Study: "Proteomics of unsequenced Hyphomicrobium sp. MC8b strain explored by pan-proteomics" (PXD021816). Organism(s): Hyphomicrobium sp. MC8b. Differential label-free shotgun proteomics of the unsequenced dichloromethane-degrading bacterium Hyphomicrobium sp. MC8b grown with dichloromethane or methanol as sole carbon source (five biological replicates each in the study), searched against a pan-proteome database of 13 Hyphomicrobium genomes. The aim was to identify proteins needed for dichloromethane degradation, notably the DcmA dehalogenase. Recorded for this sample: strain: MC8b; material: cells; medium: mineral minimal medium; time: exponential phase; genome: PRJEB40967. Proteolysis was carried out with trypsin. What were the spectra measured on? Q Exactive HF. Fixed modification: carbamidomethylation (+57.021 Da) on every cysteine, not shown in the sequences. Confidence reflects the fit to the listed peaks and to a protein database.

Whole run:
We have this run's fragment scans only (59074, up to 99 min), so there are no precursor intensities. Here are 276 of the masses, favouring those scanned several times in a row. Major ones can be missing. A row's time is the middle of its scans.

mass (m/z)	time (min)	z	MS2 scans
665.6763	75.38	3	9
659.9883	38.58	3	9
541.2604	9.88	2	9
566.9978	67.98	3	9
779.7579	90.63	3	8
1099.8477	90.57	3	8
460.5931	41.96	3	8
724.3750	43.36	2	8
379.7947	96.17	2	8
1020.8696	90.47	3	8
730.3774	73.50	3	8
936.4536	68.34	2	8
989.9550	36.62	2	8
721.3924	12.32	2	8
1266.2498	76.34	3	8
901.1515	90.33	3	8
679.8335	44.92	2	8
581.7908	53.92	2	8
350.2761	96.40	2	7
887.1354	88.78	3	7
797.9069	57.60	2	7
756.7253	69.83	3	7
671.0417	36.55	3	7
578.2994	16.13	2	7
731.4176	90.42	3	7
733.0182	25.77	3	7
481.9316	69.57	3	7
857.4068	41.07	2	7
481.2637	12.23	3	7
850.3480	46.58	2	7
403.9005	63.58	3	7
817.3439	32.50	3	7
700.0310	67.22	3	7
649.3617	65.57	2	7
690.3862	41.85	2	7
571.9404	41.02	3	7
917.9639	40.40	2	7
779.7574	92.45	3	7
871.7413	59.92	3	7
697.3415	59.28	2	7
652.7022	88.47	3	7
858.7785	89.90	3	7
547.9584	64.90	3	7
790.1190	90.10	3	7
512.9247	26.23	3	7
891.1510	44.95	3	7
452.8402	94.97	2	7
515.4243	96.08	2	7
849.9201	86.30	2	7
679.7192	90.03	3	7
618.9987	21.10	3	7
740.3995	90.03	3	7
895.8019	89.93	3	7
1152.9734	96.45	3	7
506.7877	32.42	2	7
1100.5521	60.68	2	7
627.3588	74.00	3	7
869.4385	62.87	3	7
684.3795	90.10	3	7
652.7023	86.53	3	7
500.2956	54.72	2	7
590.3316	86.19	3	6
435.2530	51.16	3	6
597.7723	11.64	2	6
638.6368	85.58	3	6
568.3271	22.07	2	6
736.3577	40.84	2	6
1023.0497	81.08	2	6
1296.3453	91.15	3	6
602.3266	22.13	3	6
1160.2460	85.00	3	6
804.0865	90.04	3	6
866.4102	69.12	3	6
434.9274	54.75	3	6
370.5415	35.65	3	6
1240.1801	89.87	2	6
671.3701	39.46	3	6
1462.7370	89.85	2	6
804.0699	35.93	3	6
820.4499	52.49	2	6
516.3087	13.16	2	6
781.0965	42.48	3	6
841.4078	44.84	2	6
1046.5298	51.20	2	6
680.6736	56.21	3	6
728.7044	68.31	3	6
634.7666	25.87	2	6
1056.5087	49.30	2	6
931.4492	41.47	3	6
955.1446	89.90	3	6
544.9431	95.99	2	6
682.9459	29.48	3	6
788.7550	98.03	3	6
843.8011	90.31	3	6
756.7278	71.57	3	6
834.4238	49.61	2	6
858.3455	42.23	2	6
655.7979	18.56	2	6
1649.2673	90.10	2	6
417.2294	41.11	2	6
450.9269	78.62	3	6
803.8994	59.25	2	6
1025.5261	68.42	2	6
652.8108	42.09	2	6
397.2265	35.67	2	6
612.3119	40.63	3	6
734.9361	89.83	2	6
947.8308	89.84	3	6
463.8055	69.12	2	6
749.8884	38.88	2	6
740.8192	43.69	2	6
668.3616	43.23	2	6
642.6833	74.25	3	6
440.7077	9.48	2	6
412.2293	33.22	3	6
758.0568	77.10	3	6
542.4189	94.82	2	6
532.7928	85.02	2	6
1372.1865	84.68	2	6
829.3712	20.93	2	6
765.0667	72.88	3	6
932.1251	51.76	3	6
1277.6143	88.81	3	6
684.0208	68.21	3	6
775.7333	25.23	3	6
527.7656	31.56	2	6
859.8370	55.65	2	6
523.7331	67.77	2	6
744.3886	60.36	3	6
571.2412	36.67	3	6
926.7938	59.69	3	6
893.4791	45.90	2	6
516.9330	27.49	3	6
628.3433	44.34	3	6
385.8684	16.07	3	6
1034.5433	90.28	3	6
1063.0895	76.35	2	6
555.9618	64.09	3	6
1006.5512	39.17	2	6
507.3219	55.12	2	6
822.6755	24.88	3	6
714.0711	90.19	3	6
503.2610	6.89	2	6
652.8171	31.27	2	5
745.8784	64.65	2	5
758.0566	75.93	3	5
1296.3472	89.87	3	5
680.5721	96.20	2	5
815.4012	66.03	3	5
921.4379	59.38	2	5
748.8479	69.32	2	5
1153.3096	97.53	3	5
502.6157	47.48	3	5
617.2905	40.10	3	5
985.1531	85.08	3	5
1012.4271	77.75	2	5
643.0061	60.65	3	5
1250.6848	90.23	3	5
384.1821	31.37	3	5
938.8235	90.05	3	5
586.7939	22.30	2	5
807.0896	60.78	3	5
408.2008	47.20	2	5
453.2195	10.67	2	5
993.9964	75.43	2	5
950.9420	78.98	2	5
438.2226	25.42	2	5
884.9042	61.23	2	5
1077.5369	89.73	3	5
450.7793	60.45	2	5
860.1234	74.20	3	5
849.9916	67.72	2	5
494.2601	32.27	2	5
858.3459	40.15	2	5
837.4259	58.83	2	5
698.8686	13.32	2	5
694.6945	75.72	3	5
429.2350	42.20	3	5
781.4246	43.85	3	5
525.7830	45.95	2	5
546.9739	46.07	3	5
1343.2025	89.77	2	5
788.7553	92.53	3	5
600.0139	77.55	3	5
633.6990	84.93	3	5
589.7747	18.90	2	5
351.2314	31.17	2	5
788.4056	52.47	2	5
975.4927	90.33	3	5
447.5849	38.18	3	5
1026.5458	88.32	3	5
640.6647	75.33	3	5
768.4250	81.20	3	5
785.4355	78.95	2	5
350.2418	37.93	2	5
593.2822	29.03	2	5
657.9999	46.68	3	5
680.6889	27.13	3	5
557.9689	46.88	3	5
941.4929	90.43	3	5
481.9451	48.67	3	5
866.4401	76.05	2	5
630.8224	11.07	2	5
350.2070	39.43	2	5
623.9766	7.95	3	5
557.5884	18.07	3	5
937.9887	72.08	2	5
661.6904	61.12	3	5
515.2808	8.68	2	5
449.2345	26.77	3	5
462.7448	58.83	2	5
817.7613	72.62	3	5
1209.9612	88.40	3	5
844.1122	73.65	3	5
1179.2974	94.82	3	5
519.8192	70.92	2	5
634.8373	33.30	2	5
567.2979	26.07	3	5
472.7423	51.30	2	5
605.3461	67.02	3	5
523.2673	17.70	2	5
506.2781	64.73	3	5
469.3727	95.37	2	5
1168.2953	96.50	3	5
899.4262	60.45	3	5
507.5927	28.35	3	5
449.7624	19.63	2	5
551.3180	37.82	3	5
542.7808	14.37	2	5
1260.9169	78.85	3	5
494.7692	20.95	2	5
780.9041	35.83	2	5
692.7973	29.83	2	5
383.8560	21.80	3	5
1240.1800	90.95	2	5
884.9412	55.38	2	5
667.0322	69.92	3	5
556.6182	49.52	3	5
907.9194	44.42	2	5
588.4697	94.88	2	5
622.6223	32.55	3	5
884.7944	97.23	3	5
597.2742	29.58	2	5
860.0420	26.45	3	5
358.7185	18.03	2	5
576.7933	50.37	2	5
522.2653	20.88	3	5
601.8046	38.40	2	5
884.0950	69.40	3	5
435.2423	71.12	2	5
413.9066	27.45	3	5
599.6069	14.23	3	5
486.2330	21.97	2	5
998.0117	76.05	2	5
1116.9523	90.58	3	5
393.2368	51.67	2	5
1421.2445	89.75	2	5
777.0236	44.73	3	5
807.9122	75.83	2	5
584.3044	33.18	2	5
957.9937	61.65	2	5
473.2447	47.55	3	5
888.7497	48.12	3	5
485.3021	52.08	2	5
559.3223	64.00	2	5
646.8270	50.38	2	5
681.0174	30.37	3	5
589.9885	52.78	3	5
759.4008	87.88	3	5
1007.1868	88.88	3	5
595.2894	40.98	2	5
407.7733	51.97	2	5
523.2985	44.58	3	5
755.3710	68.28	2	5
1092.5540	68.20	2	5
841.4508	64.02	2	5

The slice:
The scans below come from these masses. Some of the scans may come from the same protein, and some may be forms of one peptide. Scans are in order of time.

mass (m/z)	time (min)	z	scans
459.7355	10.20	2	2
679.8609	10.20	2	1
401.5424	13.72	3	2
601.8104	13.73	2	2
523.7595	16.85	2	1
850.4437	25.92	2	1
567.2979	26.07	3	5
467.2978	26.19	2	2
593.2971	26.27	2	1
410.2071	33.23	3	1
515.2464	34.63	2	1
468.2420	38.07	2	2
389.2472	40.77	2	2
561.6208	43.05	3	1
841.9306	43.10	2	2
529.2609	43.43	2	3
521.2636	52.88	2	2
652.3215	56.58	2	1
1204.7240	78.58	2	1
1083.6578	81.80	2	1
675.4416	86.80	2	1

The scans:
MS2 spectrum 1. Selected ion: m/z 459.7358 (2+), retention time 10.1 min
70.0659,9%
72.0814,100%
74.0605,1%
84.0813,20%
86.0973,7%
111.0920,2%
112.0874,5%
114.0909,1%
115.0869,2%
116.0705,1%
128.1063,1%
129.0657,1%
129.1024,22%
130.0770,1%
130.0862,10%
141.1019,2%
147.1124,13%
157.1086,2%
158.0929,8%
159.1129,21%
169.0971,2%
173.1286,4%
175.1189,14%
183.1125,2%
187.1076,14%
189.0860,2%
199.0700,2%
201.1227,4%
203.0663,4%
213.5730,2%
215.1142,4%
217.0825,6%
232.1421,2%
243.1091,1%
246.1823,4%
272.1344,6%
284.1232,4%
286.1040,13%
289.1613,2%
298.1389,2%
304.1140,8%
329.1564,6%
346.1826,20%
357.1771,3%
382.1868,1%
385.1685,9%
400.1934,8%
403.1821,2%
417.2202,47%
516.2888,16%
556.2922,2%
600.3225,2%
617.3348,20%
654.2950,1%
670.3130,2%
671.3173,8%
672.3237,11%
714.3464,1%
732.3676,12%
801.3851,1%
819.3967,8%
Likeliest peptide: VSDTVAGGGR (confidence 0.99)
Protein: Small ribosomal subunit protein uS2 (rpsB, N0B5J7, Hyphomicrobium denitrificans)
Peaks accounted for:
* 175.1189 = y1
* 232.1421 = y2
* 289.1613 = y3
* 346.1826 = y4
* 417.2202 = y5
* 516.2888 = y6
* 617.3348 = y7
* 732.3676 = y8
* 819.3967 = y9
* 187.1076 = b2
* 403.1821 = b4
* 157.1086 = y1-H2O
* 158.0929 = y1-NH3
* 215.1142 = y2-NH3
* 272.1344 = y3-NH3
* 329.1564 = y4-NH3
* 400.1934 = y5-NH3
* 714.3464 = y8-H2O
* 801.3851 = y9-H2O
* 169.0971 = b2-H2O
* 284.1232 = b3-H2O
* 385.1685 = b4-H2O
* 159.1129 = a2
* 129.0657 = internal AG
* 173.1286 = internal TV-CO
* 183.1125 = internal TV-H2O
* 189.0860 = internal DT-CO
* 199.0700 = internal DT-H2O
* 201.1227 = internal TV
* 203.0663 = internal SD
* 217.0825 = internal DT
* 243.1091 = internal AGGG
* 286.1040 = internal SDT-H2O
* 304.1140 = internal SDT
* 72.0814 = imm. V
* 74.0605 = imm. T
* 112.0874 = imm. R-NH3

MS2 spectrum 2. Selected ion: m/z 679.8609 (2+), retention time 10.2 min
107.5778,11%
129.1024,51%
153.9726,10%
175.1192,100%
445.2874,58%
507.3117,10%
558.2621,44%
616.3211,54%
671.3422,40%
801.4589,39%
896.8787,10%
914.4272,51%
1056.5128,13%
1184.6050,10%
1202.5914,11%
Likeliest peptide: RQASDGIADAAKR (confidence 0.90)
Protein: a variant or close relative of Small ribosomal subunit protein uS2 (rpsB, N0B5J7, Hyphomicrobium denitrificans)
Peaks accounted for:
* 175.1192 = y1
* 445.2874 = y4
* 801.4589 = y8
* 558.2621 = b5
* 914.4272 = b9
* 1056.5128 = b11
* 1184.6050 = b12
* 671.3422 = prec-NH3++

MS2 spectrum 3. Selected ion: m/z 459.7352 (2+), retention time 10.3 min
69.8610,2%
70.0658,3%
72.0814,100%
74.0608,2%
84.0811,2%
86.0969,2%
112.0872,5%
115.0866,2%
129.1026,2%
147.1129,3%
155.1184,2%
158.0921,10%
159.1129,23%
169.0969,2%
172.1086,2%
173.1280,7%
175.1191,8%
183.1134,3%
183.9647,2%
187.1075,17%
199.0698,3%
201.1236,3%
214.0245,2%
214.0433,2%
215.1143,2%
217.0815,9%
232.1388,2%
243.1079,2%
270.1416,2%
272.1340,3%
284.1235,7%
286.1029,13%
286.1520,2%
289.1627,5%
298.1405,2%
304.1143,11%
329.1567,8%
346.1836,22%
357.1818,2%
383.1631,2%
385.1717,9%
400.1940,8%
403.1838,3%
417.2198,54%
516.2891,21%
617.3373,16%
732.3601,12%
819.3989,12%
Same precursor as scan 1 and at about the same time. Recurring here: that scan's y2, y3, y4, y5, y6, y7, y8 and y9.
Likeliest peptide: VSDTVAGGGR (confidence 0.99)
Protein: Small ribosomal subunit protein uS2 (rpsB, N0B5J7, Hyphomicrobium denitrificans)
Peaks accounted for:
* 175.1191 = y1
* 232.1388 = y2
* 289.1627 = y3
* 346.1836 = y4
* 417.2198 = y5
* 516.2891 = y6
* 617.3373 = y7
* 732.3601 = y8
* 819.3989 = y9
* 187.1075 = b2
* 403.1838 = b4
* 158.0921 = y1-NH3
* 215.1143 = y2-NH3
* 272.1340 = y3-NH3
* 329.1567 = y4-NH3
* 400.1940 = y5-NH3
* 169.0969 = b2-H2O
* 284.1235 = b3-H2O
* 385.1717 = b4-H2O
* 159.1129 = a2
* 173.1280 = internal TV-CO
* 183.1134 = internal TV-H2O
* 199.0698 = internal DT-H2O
* 201.1236 = internal TV
* 217.0815 = internal DT
* 243.1079 = internal AGGG
* 286.1029 = internal SDT-H2O
* 304.1143 = internal SDT
* 72.0814 = imm. V
* 74.0608 = imm. T
* 112.0872 = imm. R-NH3

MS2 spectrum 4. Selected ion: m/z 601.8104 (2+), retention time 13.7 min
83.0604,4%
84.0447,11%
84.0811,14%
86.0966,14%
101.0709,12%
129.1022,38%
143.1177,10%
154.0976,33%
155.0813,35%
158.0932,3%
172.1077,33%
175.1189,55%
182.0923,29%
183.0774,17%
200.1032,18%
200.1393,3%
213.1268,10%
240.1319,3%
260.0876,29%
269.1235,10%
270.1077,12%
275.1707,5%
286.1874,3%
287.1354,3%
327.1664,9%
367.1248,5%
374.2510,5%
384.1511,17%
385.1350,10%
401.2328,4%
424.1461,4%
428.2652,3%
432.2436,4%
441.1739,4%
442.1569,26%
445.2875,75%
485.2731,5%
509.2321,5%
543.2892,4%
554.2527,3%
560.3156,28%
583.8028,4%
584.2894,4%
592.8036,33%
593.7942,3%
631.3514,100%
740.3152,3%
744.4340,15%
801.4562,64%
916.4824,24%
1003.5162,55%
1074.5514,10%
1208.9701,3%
Relative to scan 2, this peptide measures about 156.10 Da lighter. The peaks in common include that scan's y1, y4 and y8.
Likeliest peptide: QASDGIADAAKR (confidence 0.99)
Protein: a variant or close relative of Small ribosomal subunit protein uS2 (rpsB, N0B5J7, Hyphomicrobium denitrificans)
Peaks accounted for:
* 175.1189 = y1
* 374.2510 = y3
* 445.2875 = y4
* 560.3156 = y5
* 631.3514 = y6
* 744.4340 = y7
* 801.4562 = y8
* 401.2328 = y8++
* 916.4824 = y9
* 1003.5162 = y10
* 1074.5514 = y11
* 200.1032 = b2
* 287.1354 = b3
* 158.0932 = y1-NH3
* 286.1874 = y2-NH3
* 428.2652 = y4-NH3
* 543.2892 = y5-NH3
* 182.0923 = b2-H2O
* 183.0774 = b2-NH3
* 269.1235 = b3-H2O
* 270.1077 = b3-NH3
* 384.1511 = b4-H2O
* 385.1350 = b4-NH3
* 441.1739 = b5-H2O
* 442.1569 = b5-NH3
* 554.2527 = b6-H2O
* 740.3152 = b8-H2O
* 101.0709 = a1
* 172.1077 = a2
* 592.8036 = prec-H2O++
* 200.1393 = internal AK
* 260.0876 = internal SDG
* 84.0447 = imm. Q-NH3
* 84.0811 = imm. K-NH3
* 86.0966 = imm. L/I

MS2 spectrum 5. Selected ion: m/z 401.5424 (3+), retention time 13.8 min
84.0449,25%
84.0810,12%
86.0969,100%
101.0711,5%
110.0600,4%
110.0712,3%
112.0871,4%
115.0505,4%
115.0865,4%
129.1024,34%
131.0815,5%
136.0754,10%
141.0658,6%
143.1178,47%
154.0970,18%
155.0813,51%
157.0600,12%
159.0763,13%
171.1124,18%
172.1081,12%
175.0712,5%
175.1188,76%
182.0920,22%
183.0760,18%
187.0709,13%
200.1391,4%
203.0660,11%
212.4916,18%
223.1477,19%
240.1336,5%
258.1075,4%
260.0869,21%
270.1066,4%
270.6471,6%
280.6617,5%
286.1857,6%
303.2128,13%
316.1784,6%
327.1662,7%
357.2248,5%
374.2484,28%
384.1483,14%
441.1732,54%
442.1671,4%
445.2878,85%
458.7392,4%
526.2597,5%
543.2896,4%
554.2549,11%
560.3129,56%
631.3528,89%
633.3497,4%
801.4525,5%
The same neutral mass as scan 4, at another charge and at about the same time. Shared peaks include that scan's y1, y3, y4, y5, y6 and y8.
Likeliest peptide: QASDGIADAAKR (confidence 0.99)
Protein: a variant or close relative of Small ribosomal subunit protein uS2 (rpsB, N0B5J7, Hyphomicrobium denitrificans)
Peaks accounted for:
* 175.1188 = y1
* 303.2128 = y2
* 374.2484 = y3
* 445.2878 = y4
* 223.1477 = y4++
* 560.3129 = y5
* 280.6617 = y5++
* 631.3528 = y6
* 316.1784 = y6++
* 801.4525 = y8
* 458.7392 = y9++
* 286.1857 = y2-NH3
* 357.2248 = y3-NH3
* 543.2896 = y5-NH3
* 182.0920 = b2-H2O
* 183.0760 = b2-NH3
* 270.1066 = b3-NH3
* 384.1483 = b4-H2O
* 441.1732 = b5-H2O
* 554.2549 = b6-H2O
* 101.0711 = a1
* 172.1081 = a2
* 131.0815 = internal AS-CO
* 141.0658 = internal AS-H2O
* 143.1178 = internal GI-CO
* 159.0763 = internal AS
* 171.1124 = internal GI
* 175.0712 = internal SD-CO
* 187.0709 = internal AD
* 200.1391 = internal AK
* 203.0660 = internal SD
* 258.1075 = internal ADA
* 260.0869 = internal SDG
* 84.0449 = imm. Q-NH3
* 84.0810 = imm. K-NH3
* 86.0969 = imm. L/I
* 112.0871 = imm. R-NH3

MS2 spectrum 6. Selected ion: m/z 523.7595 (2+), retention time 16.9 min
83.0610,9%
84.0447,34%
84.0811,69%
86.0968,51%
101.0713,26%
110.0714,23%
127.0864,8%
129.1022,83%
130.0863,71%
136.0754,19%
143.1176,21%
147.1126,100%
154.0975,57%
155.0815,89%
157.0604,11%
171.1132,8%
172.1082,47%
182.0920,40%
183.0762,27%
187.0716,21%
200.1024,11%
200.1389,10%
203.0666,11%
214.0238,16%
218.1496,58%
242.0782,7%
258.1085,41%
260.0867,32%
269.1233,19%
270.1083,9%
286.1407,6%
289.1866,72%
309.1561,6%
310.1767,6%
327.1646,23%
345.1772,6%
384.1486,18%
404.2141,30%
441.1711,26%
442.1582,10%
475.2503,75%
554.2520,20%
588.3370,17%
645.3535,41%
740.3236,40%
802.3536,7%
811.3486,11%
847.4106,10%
Relative to scan 5, this peptide measures about 156.10 Da lighter. Shifted by that mass: that scan's y2 to 147.1126 (y1 here), y3 to 218.1496 (y2 here), y4 to 289.1866 (y3 here), y5 to 404.2141 (y4 here), y6 to 475.2503 (y5 here).
Likeliest peptide: QASDGIADAAK (confidence 0.99)
Protein: a variant or close relative of Small ribosomal subunit protein uS2 (rpsB, N0B5J7, Hyphomicrobium denitrificans)
Peaks accounted for:
* 147.1126 = y1
* 218.1496 = y2
* 289.1866 = y3
* 404.2141 = y4
* 475.2503 = y5
* 588.3370 = y6
* 645.3535 = y7
* 847.4106 = y9
* 200.1024 = b2
* 129.1022 = y1-H2O
* 130.0863 = y1-NH3
* 200.1389 = y2-H2O
* 182.0920 = b2-H2O
* 183.0762 = b2-NH3
* 269.1233 = b3-H2O
* 270.1083 = b3-NH3
* 384.1486 = b4-H2O
* 441.1711 = b5-H2O
* 442.1582 = b5-NH3
* 554.2520 = b6-H2O
* 740.3236 = b8-H2O
* 101.0713 = a1
* 172.1082 = a2
* 143.1176 = internal GI-CO
* 171.1132 = internal GI
* 187.0716 = internal AD
* 203.0666 = internal SD
* 242.0782 = internal SDG-H2O
* 258.1085 = internal ADA
* 260.0867 = internal SDG
* 286.1407 = internal DGI
* 84.0447 = imm. Q-NH3
* 84.0811 = imm. K-NH3
* 86.0968 = imm. L/I

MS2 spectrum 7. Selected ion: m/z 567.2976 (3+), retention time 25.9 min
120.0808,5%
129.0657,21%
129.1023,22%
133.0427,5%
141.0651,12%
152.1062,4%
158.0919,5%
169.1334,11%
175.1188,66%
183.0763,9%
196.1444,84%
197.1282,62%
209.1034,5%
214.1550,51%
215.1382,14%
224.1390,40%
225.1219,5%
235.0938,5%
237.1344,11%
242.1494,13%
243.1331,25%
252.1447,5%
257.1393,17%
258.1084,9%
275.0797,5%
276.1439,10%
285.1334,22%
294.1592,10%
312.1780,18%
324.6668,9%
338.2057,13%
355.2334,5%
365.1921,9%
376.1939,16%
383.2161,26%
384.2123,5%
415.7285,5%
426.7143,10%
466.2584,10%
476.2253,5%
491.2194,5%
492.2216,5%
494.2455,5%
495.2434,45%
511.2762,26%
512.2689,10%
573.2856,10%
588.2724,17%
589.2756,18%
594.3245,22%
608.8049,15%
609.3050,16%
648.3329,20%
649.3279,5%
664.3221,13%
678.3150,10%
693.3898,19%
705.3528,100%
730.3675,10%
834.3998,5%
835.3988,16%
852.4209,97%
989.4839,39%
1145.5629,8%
Likeliest peptide: QLLEAGVHFGHQAHR (confidence 0.99)
Protein: Small ribosomal subunit protein uS2 (rpsB, N0B5J7, Hyphomicrobium denitrificans)
Peaks accounted for:
* 175.1188 = y1
* 312.1780 = y2
* 383.2161 = y3
* 511.2762 = y4
* 648.3329 = y5
* 324.6668 = y5++
* 705.3528 = y6
* 852.4209 = y7
* 426.7143 = y7++
* 989.4839 = y8
* 495.2434 = y8++
* 1145.5629 = y10
* 573.2856 = y10++
* 608.8049 = y11++
* 242.1494 = b2
* 355.2334 = b3
* 158.0919 = y1-NH3
* 494.2455 = y4-NH3
* 835.3988 = y7-NH3
* 664.3221 = y12-H2O++
* 224.1390 = b2-H2O
* 225.1219 = b2-NH3
* 338.2057 = b3-NH3
* 466.2584 = b4-H2O
* 594.3245 = b6-H2O
* 693.3898 = b7-H2O
* 415.7285 = b8-H2O++
* 214.1550 = a2
* 129.0657 = internal AG
* 209.1034 = internal AH
* 215.1382 = internal LE-CO
* 237.1344 = internal VH
* 243.1331 = internal LE
* 257.1393 = internal HF-CO
* 258.1084 = internal EAG
* 285.1334 = internal HF
* 365.1921 = internal AGVH
* 120.0808 = imm. F
* 609.3050 = y11++ isotope

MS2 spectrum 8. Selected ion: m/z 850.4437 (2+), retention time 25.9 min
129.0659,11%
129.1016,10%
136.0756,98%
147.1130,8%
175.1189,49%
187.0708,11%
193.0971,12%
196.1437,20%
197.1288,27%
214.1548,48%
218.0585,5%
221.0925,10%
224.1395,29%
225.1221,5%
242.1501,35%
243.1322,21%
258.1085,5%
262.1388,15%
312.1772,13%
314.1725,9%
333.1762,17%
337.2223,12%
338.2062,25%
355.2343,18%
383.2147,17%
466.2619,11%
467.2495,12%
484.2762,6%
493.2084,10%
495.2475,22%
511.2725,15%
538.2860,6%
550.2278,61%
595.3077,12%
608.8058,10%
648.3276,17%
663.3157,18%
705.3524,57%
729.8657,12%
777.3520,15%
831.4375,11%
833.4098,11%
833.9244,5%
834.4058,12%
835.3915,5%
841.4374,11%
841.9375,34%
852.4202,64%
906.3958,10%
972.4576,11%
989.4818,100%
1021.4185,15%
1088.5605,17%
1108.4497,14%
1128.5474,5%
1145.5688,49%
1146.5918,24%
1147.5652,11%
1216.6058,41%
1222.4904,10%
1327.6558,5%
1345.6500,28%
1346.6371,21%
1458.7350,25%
Same neutral mass as scan 7, in a different charge state and at about the same time. Shared peaks include scan 7's y4, y5, y6, y7, y8, y8++, y10 and y11++.
Likeliest peptide: QLLEAGVHFGHQAHR (confidence 0.99)
Protein: Small ribosomal subunit protein uS2 (rpsB, N0B5J7, Hyphomicrobium denitrificans)
Peaks accounted for:
* 175.1189 = y1
* 312.1772 = y2
* 383.2147 = y3
* 511.2725 = y4
* 648.3276 = y5
* 705.3524 = y6
* 852.4202 = y7
* 989.4818 = y8
* 495.2475 = y8++
* 1145.5688 = y10
* 1216.6058 = y11
* 608.8058 = y11++
* 1345.6500 = y12
* 1458.7350 = y13
* 729.8657 = y13++
* 242.1501 = b2
* 355.2343 = b3
* 484.2762 = b4
* 595.3077 = b11++
* 835.3915 = y7-NH3
* 972.4576 = y8-NH3
* 1128.5474 = y10-NH3
* 224.1395 = b2-H2O
* 225.1221 = b2-NH3
* 337.2223 = b3-H2O
* 338.2062 = b3-NH3
* 466.2619 = b4-H2O
* 467.2495 = b4-NH3
* 538.2860 = b5-NH3
* 831.4375 = b8-NH3
* 214.1548 = a2
* 841.4374 = prec-H2O++
* 129.0659 = internal AG
* 243.1322 = internal LE
* 258.1085 = internal EAG
* 314.1725 = internal LEA

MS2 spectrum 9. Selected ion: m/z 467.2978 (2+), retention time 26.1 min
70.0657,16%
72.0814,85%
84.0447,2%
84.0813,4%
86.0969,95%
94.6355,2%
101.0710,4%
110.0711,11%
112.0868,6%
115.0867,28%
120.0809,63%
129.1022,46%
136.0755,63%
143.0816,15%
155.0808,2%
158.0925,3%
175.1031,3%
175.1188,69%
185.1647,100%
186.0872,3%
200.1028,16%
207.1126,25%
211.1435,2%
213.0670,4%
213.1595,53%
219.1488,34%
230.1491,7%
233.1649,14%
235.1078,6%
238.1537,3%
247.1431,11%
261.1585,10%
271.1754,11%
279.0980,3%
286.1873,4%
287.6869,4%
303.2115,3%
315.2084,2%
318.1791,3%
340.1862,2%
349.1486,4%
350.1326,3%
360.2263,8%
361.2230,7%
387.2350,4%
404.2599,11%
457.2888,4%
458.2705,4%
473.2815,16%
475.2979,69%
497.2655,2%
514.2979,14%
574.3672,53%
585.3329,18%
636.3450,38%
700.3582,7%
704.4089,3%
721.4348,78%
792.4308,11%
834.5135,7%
Likeliest peptide: VLFVATKR (confidence 0.99)
Protein: Small ribosomal subunit protein uS2 (rpsB, N0B5J7, Hyphomicrobium denitrificans)
Peaks accounted for:
* 175.1188 = y1
* 303.2115 = y2
* 404.2599 = y3
* 475.2979 = y4
* 238.1537 = y4++
* 574.3672 = y5
* 287.6869 = y5++
* 721.4348 = y6
* 361.2230 = y6++
* 834.5135 = y7
* 213.1595 = b2
* 360.2263 = b3
* 158.0925 = y1-NH3
* 286.1873 = y2-NH3
* 387.2350 = y3-NH3
* 457.2888 = y4-H2O
* 458.2705 = y4-NH3
* 704.4089 = y6-NH3
* 185.1647 = a2
* 219.1488 = internal FV-CO
* 230.1491 = internal TK
* 233.1649 = internal LF-CO
* 247.1431 = internal FV
* 261.1585 = internal LF
* 318.1791 = internal FVA
* 72.0814 = imm. V
* 84.0813 = imm. K-NH3
* 86.0969 = imm. L/I
* 112.0868 = imm. R-NH3
* 120.0809 = imm. F

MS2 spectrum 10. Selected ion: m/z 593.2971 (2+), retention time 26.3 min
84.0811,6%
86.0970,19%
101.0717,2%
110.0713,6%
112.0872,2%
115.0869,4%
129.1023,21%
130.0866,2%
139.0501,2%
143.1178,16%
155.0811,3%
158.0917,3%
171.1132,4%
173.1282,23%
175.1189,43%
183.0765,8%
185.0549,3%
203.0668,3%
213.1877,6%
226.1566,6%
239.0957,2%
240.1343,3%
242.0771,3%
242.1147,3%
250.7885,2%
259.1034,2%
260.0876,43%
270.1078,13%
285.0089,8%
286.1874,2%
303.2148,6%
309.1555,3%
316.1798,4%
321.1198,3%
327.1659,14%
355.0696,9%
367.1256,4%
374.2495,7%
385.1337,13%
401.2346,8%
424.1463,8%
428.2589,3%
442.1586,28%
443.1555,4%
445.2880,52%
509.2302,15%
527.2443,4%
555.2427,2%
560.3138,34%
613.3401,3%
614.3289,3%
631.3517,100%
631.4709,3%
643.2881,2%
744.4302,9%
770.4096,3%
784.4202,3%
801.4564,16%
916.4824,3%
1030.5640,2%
Relative to scan 5, the neutral mass is about 17.03 Da lighter. Recurring here: that scan's y1, y2, y3, y4, y5, y6, y6++ and y8.
Likeliest peptide: [Gln->pyro-Glu]-QASDGIADAAKR (confidence 0.99)
Protein: a variant or close relative of Small ribosomal subunit protein uS2 (rpsB, N0B5J7, Hyphomicrobium denitrificans)
Peaks accounted for:
* 175.1189 = y1
* 303.2148 = y2
* 374.2495 = y3
* 445.2880 = y4
* 560.3138 = y5
* 631.3517 = y6
* 316.1798 = y6++
* 744.4302 = y7
* 801.4564 = y8
* 401.2346 = y8++
* 916.4824 = y9
* 183.0765 = b2
* 270.1078 = b3
* 385.1337 = b4
* 442.1586 = b5
* 555.2427 = b6
* 158.0917 = y1-NH3
* 286.1874 = y2-NH3
* 428.2589 = y4-NH3
* 613.3401 = y6-H2O
* 614.3289 = y6-NH3
* 367.1256 = b4-H2O
* 424.1463 = b5-H2O
* 155.0811 = a2
* 242.1147 = a3
* 527.2443 = a6
* 143.1178 = internal GI-CO
* 171.1132 = internal GI
* 185.0549 = internal SD-H2O
* 203.0668 = internal SD
* 242.0771 = internal SDG-H2O
* 260.0876 = internal SDG
* 84.0811 = imm. K-NH3
* 86.0970 = imm. L/I
* 101.0717 = imm. Q
* 112.0872 = imm. R-NH3

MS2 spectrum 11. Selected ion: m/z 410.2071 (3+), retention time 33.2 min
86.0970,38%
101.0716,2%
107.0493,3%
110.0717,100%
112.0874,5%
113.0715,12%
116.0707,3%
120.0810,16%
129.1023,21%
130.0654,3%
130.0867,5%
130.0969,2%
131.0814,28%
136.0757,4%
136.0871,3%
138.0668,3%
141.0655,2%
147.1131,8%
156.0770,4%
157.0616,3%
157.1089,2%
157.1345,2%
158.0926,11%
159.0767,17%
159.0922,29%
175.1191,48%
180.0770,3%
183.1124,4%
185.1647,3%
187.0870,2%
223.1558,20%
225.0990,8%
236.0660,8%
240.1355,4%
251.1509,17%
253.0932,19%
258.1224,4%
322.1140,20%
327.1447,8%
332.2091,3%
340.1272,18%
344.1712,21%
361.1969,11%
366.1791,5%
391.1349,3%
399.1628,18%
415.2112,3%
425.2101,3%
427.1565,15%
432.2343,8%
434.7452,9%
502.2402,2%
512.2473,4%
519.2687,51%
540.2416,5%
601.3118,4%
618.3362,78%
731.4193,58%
Likeliest peptide: ASSDHLVSAWR (confidence 0.99)
Protein: dTDP-glucose 4,6-dehydratase (SAMN04488557_0504, A0A1I7MVU5, Hyphomicrobium facile)
Peaks accounted for:
* 175.1191 = y1
* 361.1969 = y2
* 432.2343 = y3
* 519.2687 = y4
* 618.3362 = y5
* 731.4193 = y6
* 434.7452 = y7++
* 159.0767 = b2
* 157.1089 = y1-H2O
* 158.0926 = y1-NH3
* 344.1712 = y2-NH3
* 415.2112 = y3-NH3
* 502.2402 = y4-NH3
* 601.3118 = y5-NH3
* 141.0655 = b2-H2O
* 131.0814 = a2
* 223.1558 = internal HL-CO
* 225.0990 = internal DH-CO
* 251.1509 = internal HL
* 253.0932 = internal DH
* 258.1224 = internal AW
* 322.1140 = internal SDH-H2O
* 340.1272 = internal SDH
* 366.1791 = internal DHL
* 427.1565 = internal SSDH
* 86.0970 = imm. L/I
* 110.0717 = imm. H
* 112.0874 = imm. R-NH3
* 159.0922 = imm. W

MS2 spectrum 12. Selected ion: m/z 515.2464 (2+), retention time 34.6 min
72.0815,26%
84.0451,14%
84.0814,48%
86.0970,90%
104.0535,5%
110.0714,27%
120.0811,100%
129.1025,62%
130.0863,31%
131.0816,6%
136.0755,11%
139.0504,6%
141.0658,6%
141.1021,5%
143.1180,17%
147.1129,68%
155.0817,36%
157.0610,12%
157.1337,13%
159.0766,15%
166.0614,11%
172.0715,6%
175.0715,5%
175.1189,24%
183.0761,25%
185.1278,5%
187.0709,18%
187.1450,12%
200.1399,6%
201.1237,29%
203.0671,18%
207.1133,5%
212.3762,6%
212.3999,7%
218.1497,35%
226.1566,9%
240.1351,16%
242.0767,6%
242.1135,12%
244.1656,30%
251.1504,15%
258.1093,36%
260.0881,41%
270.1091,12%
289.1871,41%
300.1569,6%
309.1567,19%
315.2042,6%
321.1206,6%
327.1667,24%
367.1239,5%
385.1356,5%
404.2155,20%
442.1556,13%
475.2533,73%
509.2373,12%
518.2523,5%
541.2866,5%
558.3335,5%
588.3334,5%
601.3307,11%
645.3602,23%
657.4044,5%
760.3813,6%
Against scan 6, this peptide measures about 17.03 Da lighter. Shared peaks include scan 6's y1, y2, y3, y4, y5, y6 and y7. Shifted by that mass: that scan's b2 to 183.0761.
Likeliest peptide: [Gln->pyro-Glu]-QASDGIADAAK (confidence 0.99)
Protein: a variant or close relative of Small ribosomal subunit protein uS2 (rpsB, N0B5J7, Hyphomicrobium denitrificans)
Peaks accounted for:
* 147.1129 = y1
* 218.1497 = y2
* 289.1871 = y3
* 404.2155 = y4
* 475.2533 = y5
* 588.3334 = y6
* 645.3602 = y7
* 760.3813 = y8
* 183.0761 = b2
* 270.1091 = b3
* 385.1356 = b4
* 442.1556 = b5
* 129.1025 = y1-H2O
* 130.0863 = y1-NH3
* 200.1399 = y2-H2O
* 201.1237 = y2-NH3
* 367.1239 = b4-H2O
* 84.0451 = a1
* 155.0817 = a2
* 242.1135 = a3
* 131.0816 = internal AS-CO
* 141.0658 = internal AS-H2O
* 157.1337 = internal IA-CO
* 159.0766 = internal AS
* 175.0715 = internal SD-CO
* 185.1278 = internal IA
* 187.0709 = internal AD
* 203.0671 = internal SD
* 242.0767 = internal SDG-H2O
* 258.1093 = internal ADA
* 260.0881 = internal SDG
* 300.1569 = internal IAD
* 84.0814 = imm. K-NH3
* 86.0970 = imm. L/I

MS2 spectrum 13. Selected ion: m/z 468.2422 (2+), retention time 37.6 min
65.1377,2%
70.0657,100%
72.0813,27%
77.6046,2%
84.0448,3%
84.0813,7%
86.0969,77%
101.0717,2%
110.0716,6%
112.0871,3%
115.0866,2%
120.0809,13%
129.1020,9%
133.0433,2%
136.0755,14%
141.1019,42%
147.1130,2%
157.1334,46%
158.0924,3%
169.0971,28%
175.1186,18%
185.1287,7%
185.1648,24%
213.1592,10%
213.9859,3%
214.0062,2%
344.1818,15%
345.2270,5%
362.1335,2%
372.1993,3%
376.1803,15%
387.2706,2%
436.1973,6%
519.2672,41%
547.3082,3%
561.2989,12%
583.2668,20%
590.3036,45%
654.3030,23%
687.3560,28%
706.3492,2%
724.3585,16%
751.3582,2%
Likeliest peptide: ALPAFNM[Oxidation]R (confidence 0.98)
Protein: Small ribosomal subunit protein uS2 (rpsB, N0B5J7, Hyphomicrobium denitrificans)
Peaks accounted for:
* 175.1186 = y1
* 436.1973 = y3
* 583.2668 = y4
* 654.3030 = y5
* 751.3582 = y6
* 376.1803 = y6++
* 185.1287 = b2
* 158.0924 = y1-NH3
* 372.1993 = y3-CH4SO
* 519.2672 = y4-CH4SO
* 590.3036 = y5-CH4SO
* 687.3560 = y6-CH4SO
* 344.1818 = y6-CH4SO++
* 157.1334 = a2
* 141.1019 = internal PA-CO
* 169.0971 = internal PA
* 70.0657 = imm. P
* 86.0969 = imm. L/I
* 112.0871 = imm. R-NH3
* 120.0809 = imm. F

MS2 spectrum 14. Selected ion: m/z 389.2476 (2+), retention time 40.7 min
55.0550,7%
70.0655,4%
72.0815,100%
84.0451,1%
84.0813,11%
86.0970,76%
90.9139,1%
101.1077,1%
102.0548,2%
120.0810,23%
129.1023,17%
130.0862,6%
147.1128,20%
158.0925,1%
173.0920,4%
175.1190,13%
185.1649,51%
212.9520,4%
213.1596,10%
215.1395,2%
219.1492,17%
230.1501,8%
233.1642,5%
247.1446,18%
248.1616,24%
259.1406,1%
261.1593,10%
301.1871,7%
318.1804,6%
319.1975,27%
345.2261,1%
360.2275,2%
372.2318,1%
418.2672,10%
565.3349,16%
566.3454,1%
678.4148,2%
Relative to scan 9, the neutral mass is about 156.10 Da lighter. The peaks in common include that scan's b2 and b3. Moved by the same mass: scan 9's y2 to 147.1128 (y1 here), y3 to 248.1616 (y2 here), y4 to 319.1975 (y3 here), y5 to 418.2672 (y4 here), y6 to 565.3349 (y5 here).
Likeliest peptide: VLFVATK (confidence 0.99)
Protein: Small ribosomal subunit protein uS2 (rpsB, N0B5J7, Hyphomicrobium denitrificans)
Peaks accounted for:
* 147.1128 = y1
* 248.1616 = y2
* 319.1975 = y3
* 418.2672 = y4
* 565.3349 = y5
* 678.4148 = y6
* 213.1596 = b2
* 360.2275 = b3
* 129.1023 = y1-H2O
* 130.0862 = y1-NH3
* 230.1501 = y2-H2O
* 301.1871 = y3-H2O
* 185.1649 = a2
* 173.0920 = internal AT
* 219.1492 = internal FV-CO
* 233.1642 = internal LF-CO
* 247.1446 = internal FV
* 261.1593 = internal LF
* 318.1804 = internal FVA
* 72.0815 = imm. V
* 84.0813 = imm. K-NH3
* 86.0970 = imm. L/I
* 101.1077 = imm. K
* 120.0810 = imm. F

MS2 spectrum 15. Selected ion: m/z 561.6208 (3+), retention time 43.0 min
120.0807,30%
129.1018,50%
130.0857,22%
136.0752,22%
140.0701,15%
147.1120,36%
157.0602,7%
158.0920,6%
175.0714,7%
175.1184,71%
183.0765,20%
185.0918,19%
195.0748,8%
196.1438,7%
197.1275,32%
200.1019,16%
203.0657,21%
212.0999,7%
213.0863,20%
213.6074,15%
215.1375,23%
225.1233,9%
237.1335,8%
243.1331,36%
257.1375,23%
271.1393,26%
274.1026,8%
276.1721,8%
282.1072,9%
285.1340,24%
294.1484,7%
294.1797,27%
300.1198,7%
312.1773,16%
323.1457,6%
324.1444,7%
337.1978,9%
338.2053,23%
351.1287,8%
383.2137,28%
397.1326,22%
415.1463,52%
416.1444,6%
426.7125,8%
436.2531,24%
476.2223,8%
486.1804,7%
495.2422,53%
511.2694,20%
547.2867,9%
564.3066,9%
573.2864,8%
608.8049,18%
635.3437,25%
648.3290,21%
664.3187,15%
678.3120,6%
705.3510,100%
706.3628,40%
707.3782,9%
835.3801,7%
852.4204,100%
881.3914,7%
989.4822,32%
Compared with scan 7, the neutral mass is about 17.03 Da lighter. Shared peaks include that scan's y5, y6, y7, y7++, y8, y8++, y10++ and y11++. Moved by the same mass: that scan's b2 to 225.1233, b3 to 338.2053.
Likeliest peptide: [Gln->pyro-Glu]-QLLEAGVHFGHQAHR (confidence 0.99)
Protein: Small ribosomal subunit protein uS2 (rpsB, N0B5J7, Hyphomicrobium denitrificans)
Peaks accounted for:
* 175.1184 = y1
* 312.1773 = y2
* 383.2137 = y3
* 511.2694 = y4
* 648.3290 = y5
* 705.3510 = y6
* 852.4204 = y7
* 426.7125 = y7++
* 989.4822 = y8
* 495.2422 = y8++
* 573.2864 = y10++
* 608.8049 = y11++
* 225.1233 = b2
* 338.2053 = b3
* 158.0920 = y1-NH3
* 664.3187 = y12-H2O++
* 197.1275 = a2
* 200.1019 = internal QA
* 215.1375 = internal LE-CO
* 237.1335 = internal VH
* 243.1331 = internal LE
* 257.1375 = internal HF-CO
* 285.1340 = internal HF
* 323.1457 = internal GHQ
* 120.0807 = imm. F

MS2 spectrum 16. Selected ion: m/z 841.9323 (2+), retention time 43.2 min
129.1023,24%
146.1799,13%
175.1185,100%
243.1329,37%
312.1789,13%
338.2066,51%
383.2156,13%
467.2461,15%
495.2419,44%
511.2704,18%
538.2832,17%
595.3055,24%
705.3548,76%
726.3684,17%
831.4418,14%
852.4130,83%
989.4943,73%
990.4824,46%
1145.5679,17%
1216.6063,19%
Same neutral mass as scan 15, in a different charge state and at about the same time. The peaks in common include that scan's y1, y2, y3, y4, y6, y7, y8 and y8++.
Likeliest peptide: [Gln->pyro-Glu]-QLLEAGVHFGHQAHR (confidence 0.99)
Protein: Small ribosomal subunit protein uS2 (rpsB, N0B5J7, Hyphomicrobium denitrificans)
Peaks accounted for:
* 175.1185 = y1
* 312.1789 = y2
* 383.2156 = y3
* 511.2704 = y4
* 705.3548 = y6
* 852.4130 = y7
* 989.4943 = y8
* 495.2419 = y8++
* 1145.5679 = y10
* 1216.6063 = y11
* 338.2066 = b3
* 467.2461 = b4
* 538.2832 = b5
* 595.3055 = b6
* 831.4418 = b8
* 243.1329 = internal LE

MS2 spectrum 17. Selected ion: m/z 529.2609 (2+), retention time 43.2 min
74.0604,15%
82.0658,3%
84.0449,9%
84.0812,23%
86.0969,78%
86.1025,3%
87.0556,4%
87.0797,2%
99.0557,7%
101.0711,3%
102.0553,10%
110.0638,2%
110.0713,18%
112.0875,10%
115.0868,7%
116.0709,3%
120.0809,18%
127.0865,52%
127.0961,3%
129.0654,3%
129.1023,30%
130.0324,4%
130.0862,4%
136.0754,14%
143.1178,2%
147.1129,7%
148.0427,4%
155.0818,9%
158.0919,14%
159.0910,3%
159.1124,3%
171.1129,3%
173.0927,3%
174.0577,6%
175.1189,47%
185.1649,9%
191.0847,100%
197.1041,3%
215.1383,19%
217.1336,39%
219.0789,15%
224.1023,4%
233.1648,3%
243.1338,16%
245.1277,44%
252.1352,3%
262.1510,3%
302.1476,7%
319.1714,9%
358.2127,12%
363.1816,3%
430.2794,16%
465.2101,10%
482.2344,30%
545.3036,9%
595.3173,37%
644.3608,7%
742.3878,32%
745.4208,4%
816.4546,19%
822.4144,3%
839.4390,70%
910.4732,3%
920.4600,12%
Likeliest peptide: M[Oxidation]APFIYGSR (confidence 0.99)
Protein: Small ribosomal subunit protein uS2 (rpsB, N0B5J7, Hyphomicrobium denitrificans)
Peaks accounted for:
* 175.1189 = y1
* 262.1510 = y2
* 319.1714 = y3
* 482.2344 = y4
* 595.3173 = y5
* 742.3878 = y6
* 839.4390 = y7
* 910.4732 = y8
* 219.0789 = b2
* 158.0919 = y1-NH3
* 302.1476 = y3-NH3
* 465.2101 = y4-NH3
* 363.1816 = y6-NH3++
* 822.4144 = y7-NH3
* 155.0818 = b2-CH4SO
* 252.1352 = b3-CH4SO
* 191.0847 = a2
* 217.1336 = internal PF-CO
* 245.1277 = internal PF
* 358.2127 = internal PFI
* 86.0969 = imm. L/I
* 112.0875 = imm. R-NH3
* 120.0809 = imm. F
* 136.0754 = imm. Y

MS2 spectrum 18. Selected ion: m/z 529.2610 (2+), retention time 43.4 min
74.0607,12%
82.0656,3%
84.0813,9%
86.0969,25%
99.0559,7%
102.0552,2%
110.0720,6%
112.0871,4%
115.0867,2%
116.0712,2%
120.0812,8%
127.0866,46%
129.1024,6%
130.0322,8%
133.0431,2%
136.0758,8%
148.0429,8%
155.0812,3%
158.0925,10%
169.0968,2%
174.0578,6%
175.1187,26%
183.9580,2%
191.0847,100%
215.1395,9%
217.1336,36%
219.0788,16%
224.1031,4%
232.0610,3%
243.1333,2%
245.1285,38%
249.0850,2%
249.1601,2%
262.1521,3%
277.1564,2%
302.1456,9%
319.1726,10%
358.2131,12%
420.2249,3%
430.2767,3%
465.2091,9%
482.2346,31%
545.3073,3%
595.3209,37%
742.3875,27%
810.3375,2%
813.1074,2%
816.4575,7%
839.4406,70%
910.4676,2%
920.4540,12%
The same precursor as scan 17 and at about the same time. The peaks in common include scan 17's y1, y2, y3, y4, y5, y6, y7 and y8.
Likeliest peptide: M[Oxidation]APFIYGSR (confidence 0.99)
Protein: Small ribosomal subunit protein uS2 (rpsB, N0B5J7, Hyphomicrobium denitrificans)
Peaks accounted for:
* 175.1187 = y1
* 262.1521 = y2
* 319.1726 = y3
* 482.2346 = y4
* 595.3209 = y5
* 742.3875 = y6
* 839.4406 = y7
* 420.2249 = y7++
* 910.4676 = y8
* 219.0788 = b2
* 158.0925 = y1-NH3
* 245.1285 = y2-NH3
* 302.1456 = y3-NH3
* 465.2091 = y4-NH3
* 155.0812 = b2-CH4SO
* 191.0847 = a2
* 169.0968 = internal AP
* 249.1601 = internal IY-CO
* 277.1564 = internal IY
* 358.2131 = internal PFI
* 86.0969 = imm. L/I
* 112.0871 = imm. R-NH3
* 120.0812 = imm. F
* 136.0758 = imm. Y

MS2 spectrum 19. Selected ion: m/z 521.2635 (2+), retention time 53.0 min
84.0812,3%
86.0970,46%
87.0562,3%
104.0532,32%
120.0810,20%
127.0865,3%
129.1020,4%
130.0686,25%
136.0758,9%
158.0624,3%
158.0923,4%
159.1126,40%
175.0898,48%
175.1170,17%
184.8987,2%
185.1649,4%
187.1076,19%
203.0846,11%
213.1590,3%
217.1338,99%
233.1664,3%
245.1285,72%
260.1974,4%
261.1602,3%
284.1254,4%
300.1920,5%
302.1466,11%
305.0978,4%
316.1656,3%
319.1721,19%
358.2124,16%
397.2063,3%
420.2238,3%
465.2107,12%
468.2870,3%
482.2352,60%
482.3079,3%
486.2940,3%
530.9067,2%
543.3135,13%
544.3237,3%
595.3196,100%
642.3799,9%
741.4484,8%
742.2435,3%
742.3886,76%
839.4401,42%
Against scan 17, the neutral mass is about 15.99 Da lighter. The peaks in common include that scan's y1, y3, y4, y5, y6 and y7. Shifted by that mass: scan 17's b2 to 203.0846.
Likeliest peptide: MAPFIYGSR (confidence 0.99)
Protein: Small ribosomal subunit protein uS2 (rpsB, N0B5J7, Hyphomicrobium denitrificans)
Peaks accounted for:
* 175.1170 = y1
* 319.1721 = y3
* 482.2352 = y4
* 595.3196 = y5
* 742.3886 = y6
* 839.4401 = y7
* 420.2238 = y7++
* 203.0846 = b2
* 158.0923 = y1-NH3
* 302.1466 = y3-NH3
* 465.2107 = y4-NH3
* 175.0898 = a2
* 217.1338 = internal PF-CO
* 233.1664 = internal FI-CO
* 245.1285 = internal PF
* 261.1602 = internal FI
* 316.1656 = internal APF
* 358.2124 = internal PFI
* 86.0970 = imm. L/I
* 104.0532 = imm. M
* 120.0810 = imm. F
* 136.0758 = imm. Y
Looks chimeric with: SVIVVGPELK (2+), giving b2 187.1076, y2 260.1974, b3 300.1920, y4 486.2940, y5 543.3135, y6 642.3799, y7 741.4484

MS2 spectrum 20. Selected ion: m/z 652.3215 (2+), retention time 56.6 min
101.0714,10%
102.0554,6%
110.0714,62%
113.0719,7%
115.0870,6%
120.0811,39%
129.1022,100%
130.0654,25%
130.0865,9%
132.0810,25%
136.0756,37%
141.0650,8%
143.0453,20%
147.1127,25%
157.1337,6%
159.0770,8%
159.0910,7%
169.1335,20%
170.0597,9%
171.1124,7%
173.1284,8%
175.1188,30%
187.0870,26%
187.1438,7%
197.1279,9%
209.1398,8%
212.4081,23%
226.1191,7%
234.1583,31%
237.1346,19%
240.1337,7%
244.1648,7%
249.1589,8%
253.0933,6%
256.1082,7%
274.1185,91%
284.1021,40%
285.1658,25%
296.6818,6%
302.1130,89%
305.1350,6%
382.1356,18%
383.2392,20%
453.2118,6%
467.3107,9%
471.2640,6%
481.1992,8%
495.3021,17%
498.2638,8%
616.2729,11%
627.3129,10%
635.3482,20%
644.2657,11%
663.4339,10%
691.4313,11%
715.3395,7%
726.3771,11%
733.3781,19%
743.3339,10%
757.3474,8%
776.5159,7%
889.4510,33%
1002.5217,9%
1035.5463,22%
Likeliest peptide: DWLYVEDHVK (confidence 0.95)
Protein: dTDP-glucose 4,6-dehydratase (SAMN04488557_0504, A0A1I7MVU5, Hyphomicrobium facile)
Peaks accounted for:
* 147.1127 = y1
* 383.2392 = y3
* 498.2638 = y4
* 627.3129 = y5
* 726.3771 = y6
* 1002.5217 = y8
* 302.1130 = b2
* 129.1022 = y1-H2O
* 130.0865 = y1-NH3
* 284.1021 = b2-H2O
* 274.1185 = a2
* 382.1356 = internal EDH
* 102.0554 = imm. E
* 110.0714 = imm. H
* 136.0756 = imm. Y
* 159.0910 = imm. W

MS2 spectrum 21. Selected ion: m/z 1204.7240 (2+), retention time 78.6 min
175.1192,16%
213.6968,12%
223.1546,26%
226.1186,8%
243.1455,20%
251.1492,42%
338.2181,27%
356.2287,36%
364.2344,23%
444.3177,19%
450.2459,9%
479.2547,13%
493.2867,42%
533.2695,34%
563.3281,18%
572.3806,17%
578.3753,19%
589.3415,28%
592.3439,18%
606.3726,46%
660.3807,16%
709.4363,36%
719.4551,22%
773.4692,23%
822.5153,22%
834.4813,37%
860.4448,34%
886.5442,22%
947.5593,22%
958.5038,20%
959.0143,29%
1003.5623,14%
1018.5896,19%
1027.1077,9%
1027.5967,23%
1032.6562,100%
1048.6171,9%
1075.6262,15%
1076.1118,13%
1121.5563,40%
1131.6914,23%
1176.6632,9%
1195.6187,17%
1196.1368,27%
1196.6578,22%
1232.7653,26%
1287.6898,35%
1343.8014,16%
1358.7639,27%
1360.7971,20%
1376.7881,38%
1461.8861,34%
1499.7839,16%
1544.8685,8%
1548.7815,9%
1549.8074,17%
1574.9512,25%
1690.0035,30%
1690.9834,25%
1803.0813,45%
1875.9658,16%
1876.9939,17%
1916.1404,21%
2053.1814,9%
Likeliest peptide: NKIHILDLTQTVPLLHQALLK (confidence 0.99)
Protein: a variant or close relative of Small ribosomal subunit protein uS2 (rpsB, N0B5J7, Hyphomicrobium denitrificans)
Peaks accounted for:
* 444.3177 = y4
* 572.3806 = y5
* 709.4363 = y6
* 822.5153 = y7
* 1032.6562 = y9
* 1232.7653 = y11
* 1461.8861 = y13
* 1574.9512 = y14
* 1690.0035 = y15
* 1803.0813 = y16
* 1916.1404 = y17
* 2053.1814 = y18
* 1027.1077 = y18++
* 243.1455 = b2
* 356.2287 = b3
* 493.2867 = b4
* 606.3726 = b5
* 719.4551 = b6
* 834.4813 = b7
* 947.5593 = b8
* 1048.6171 = b9
* 1176.6632 = b10
* 1376.7881 = b12
* 1018.5896 = b18++
* 1131.6914 = b20++
* 1343.8014 = y12-NH3
* 226.1186 = b2-NH3
* 338.2181 = b3-H2O
* 589.3415 = b5-NH3
* 1358.7639 = b12-H2O
* 578.3753 = a5
* 223.1546 = internal IH-CO
* 251.1492 = internal IH
* 364.2344 = internal IHI
* 450.2459 = internal LHQA
* 660.3807 = internal PLLHQA

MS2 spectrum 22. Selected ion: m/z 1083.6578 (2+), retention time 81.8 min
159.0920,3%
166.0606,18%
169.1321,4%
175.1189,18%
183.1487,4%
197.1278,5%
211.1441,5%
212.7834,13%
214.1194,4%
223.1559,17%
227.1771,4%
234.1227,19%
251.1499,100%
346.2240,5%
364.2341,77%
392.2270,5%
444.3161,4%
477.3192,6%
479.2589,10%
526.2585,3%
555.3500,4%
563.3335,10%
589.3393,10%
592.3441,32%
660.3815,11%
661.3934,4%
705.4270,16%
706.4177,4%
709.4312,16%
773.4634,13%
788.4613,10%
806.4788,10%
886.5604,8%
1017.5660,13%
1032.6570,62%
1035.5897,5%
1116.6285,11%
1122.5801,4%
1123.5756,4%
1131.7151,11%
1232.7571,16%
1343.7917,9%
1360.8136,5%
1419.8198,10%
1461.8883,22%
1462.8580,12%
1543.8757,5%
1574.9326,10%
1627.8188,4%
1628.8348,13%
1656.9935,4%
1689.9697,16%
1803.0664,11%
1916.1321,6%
Compared with scan 21, the neutral mass is about 242.13 Da lighter. Recurring here: scan 21's y6, y9, y11, y13, y14, y15, y16 and y17. Shifted by that mass: that scan's b4 to 251.1499 (b2 here), b5 to 364.2341 (b3 here), b6 to 477.3192 (b4 here), b7 to 592.3441 (b5 here), b8 to 705.4270 (b6 here).
Likeliest peptide: IHILDLTQTVPLLHQALLK (confidence 0.99)
Protein: a variant or close relative of Small ribosomal subunit protein uS2 (rpsB, N0B5J7, Hyphomicrobium denitrificans)
Peaks accounted for:
* 444.3161 = y4
* 709.4312 = y6
* 1032.6570 = y9
* 1131.7151 = y10
* 1232.7571 = y11
* 1360.8136 = y12
* 1461.8883 = y13
* 1574.9326 = y14
* 1689.9697 = y15
* 1803.0664 = y16
* 1916.1321 = y17
* 251.1499 = b2
* 364.2341 = b3
* 477.3192 = b4
* 592.3441 = b5
* 705.4270 = b6
* 806.4788 = b7
* 1035.5897 = b9
* 555.3500 = y5-NH3
* 1343.7917 = y12-NH3
* 346.2240 = b3-H2O
* 788.4613 = b7-H2O
* 1017.5660 = b9-H2O
* 1116.6285 = b10-H2O
* 223.1559 = a2
* 169.1321 = internal VP-CO
* 183.1487 = internal PL-CO
* 197.1278 = internal VP
* 211.1441 = internal PL
* 479.2589 = internal HILD
* 589.3393 = internal PLLHQ
* 660.3815 = internal PLLHQA

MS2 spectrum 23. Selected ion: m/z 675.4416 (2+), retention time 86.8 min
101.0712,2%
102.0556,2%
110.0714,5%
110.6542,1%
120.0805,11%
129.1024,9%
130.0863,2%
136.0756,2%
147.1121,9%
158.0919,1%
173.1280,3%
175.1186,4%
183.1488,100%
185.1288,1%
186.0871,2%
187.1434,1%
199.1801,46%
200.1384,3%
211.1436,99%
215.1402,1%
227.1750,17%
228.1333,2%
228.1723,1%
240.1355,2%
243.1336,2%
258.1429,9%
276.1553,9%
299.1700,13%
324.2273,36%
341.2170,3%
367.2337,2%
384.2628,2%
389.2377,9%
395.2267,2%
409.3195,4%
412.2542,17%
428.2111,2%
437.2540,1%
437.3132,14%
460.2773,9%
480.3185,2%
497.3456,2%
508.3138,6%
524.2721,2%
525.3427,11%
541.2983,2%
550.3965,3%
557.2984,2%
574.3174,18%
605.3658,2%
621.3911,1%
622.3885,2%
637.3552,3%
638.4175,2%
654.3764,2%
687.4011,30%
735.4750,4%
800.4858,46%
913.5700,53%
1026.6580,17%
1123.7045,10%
Likeliest peptide: none found

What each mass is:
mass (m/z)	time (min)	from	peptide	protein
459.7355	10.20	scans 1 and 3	VSDTVAGGGR	rpsB
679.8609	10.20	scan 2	RQASDGIADAAKR	a variant or close relative of rpsB
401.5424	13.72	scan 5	QASDGIADAAKR	a variant or close relative of rpsB
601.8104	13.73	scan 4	QASDGIADAAKR	a variant or close relative of rpsB
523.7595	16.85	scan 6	QASDGIADAAK	a variant or close relative of rpsB
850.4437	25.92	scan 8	QLLEAGVHFGHQAHR	rpsB
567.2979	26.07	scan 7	QLLEAGVHFGHQAHR	rpsB
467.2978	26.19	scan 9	VLFVATKR	rpsB
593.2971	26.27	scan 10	[Gln->pyro-Glu]-QASDGIADAAKR	a variant or close relative of rpsB
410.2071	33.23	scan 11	ASSDHLVSAWR	dTDP-glucose 4,6-dehydratase (A0A1I7MVU5)
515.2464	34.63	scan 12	[Gln->pyro-Glu]-QASDGIADAAK	a variant or close relative of rpsB
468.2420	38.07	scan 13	ALPAFNM[Oxidation]R	rpsB
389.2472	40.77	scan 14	VLFVATK	rpsB
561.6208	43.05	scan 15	[Gln->pyro-Glu]-QLLEAGVHFGHQAHR	rpsB
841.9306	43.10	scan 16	[Gln->pyro-Glu]-QLLEAGVHFGHQAHR	rpsB
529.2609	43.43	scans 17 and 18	M[Oxidation]APFIYGSR	rpsB
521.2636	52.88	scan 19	MAPFIYGSR	rpsB
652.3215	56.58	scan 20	DWLYVEDHVK	dTDP-glucose 4,6-dehydratase (A0A1I7MVU5)
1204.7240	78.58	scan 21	NKIHILDLTQTVPLLHQALLK	a variant or close relative of rpsB
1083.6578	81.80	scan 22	IHILDLTQTVPLLHQALLK	a variant or close relative of rpsB
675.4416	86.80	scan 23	no label	-

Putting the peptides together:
- Scans 1, 2, 3, 4, 5, 6, 7, 8, 9, 10, 12, 13, 14, 15, 16, 17, 18, 19, 21 and 22: 11 peptides of Small ribosomal subunit protein uS2 (rpsB, N0B5J7, Hyphomicrobium denitrificans) or of its close relatives.
- Scans 11 and 20: 2 peptides of dTDP-glucose 4,6-dehydratase (SAMN04488557_0504, A0A1I7MVU5, Hyphomicrobium facile). These scans cover residues 163-173 and 223-232 of its 363 residues.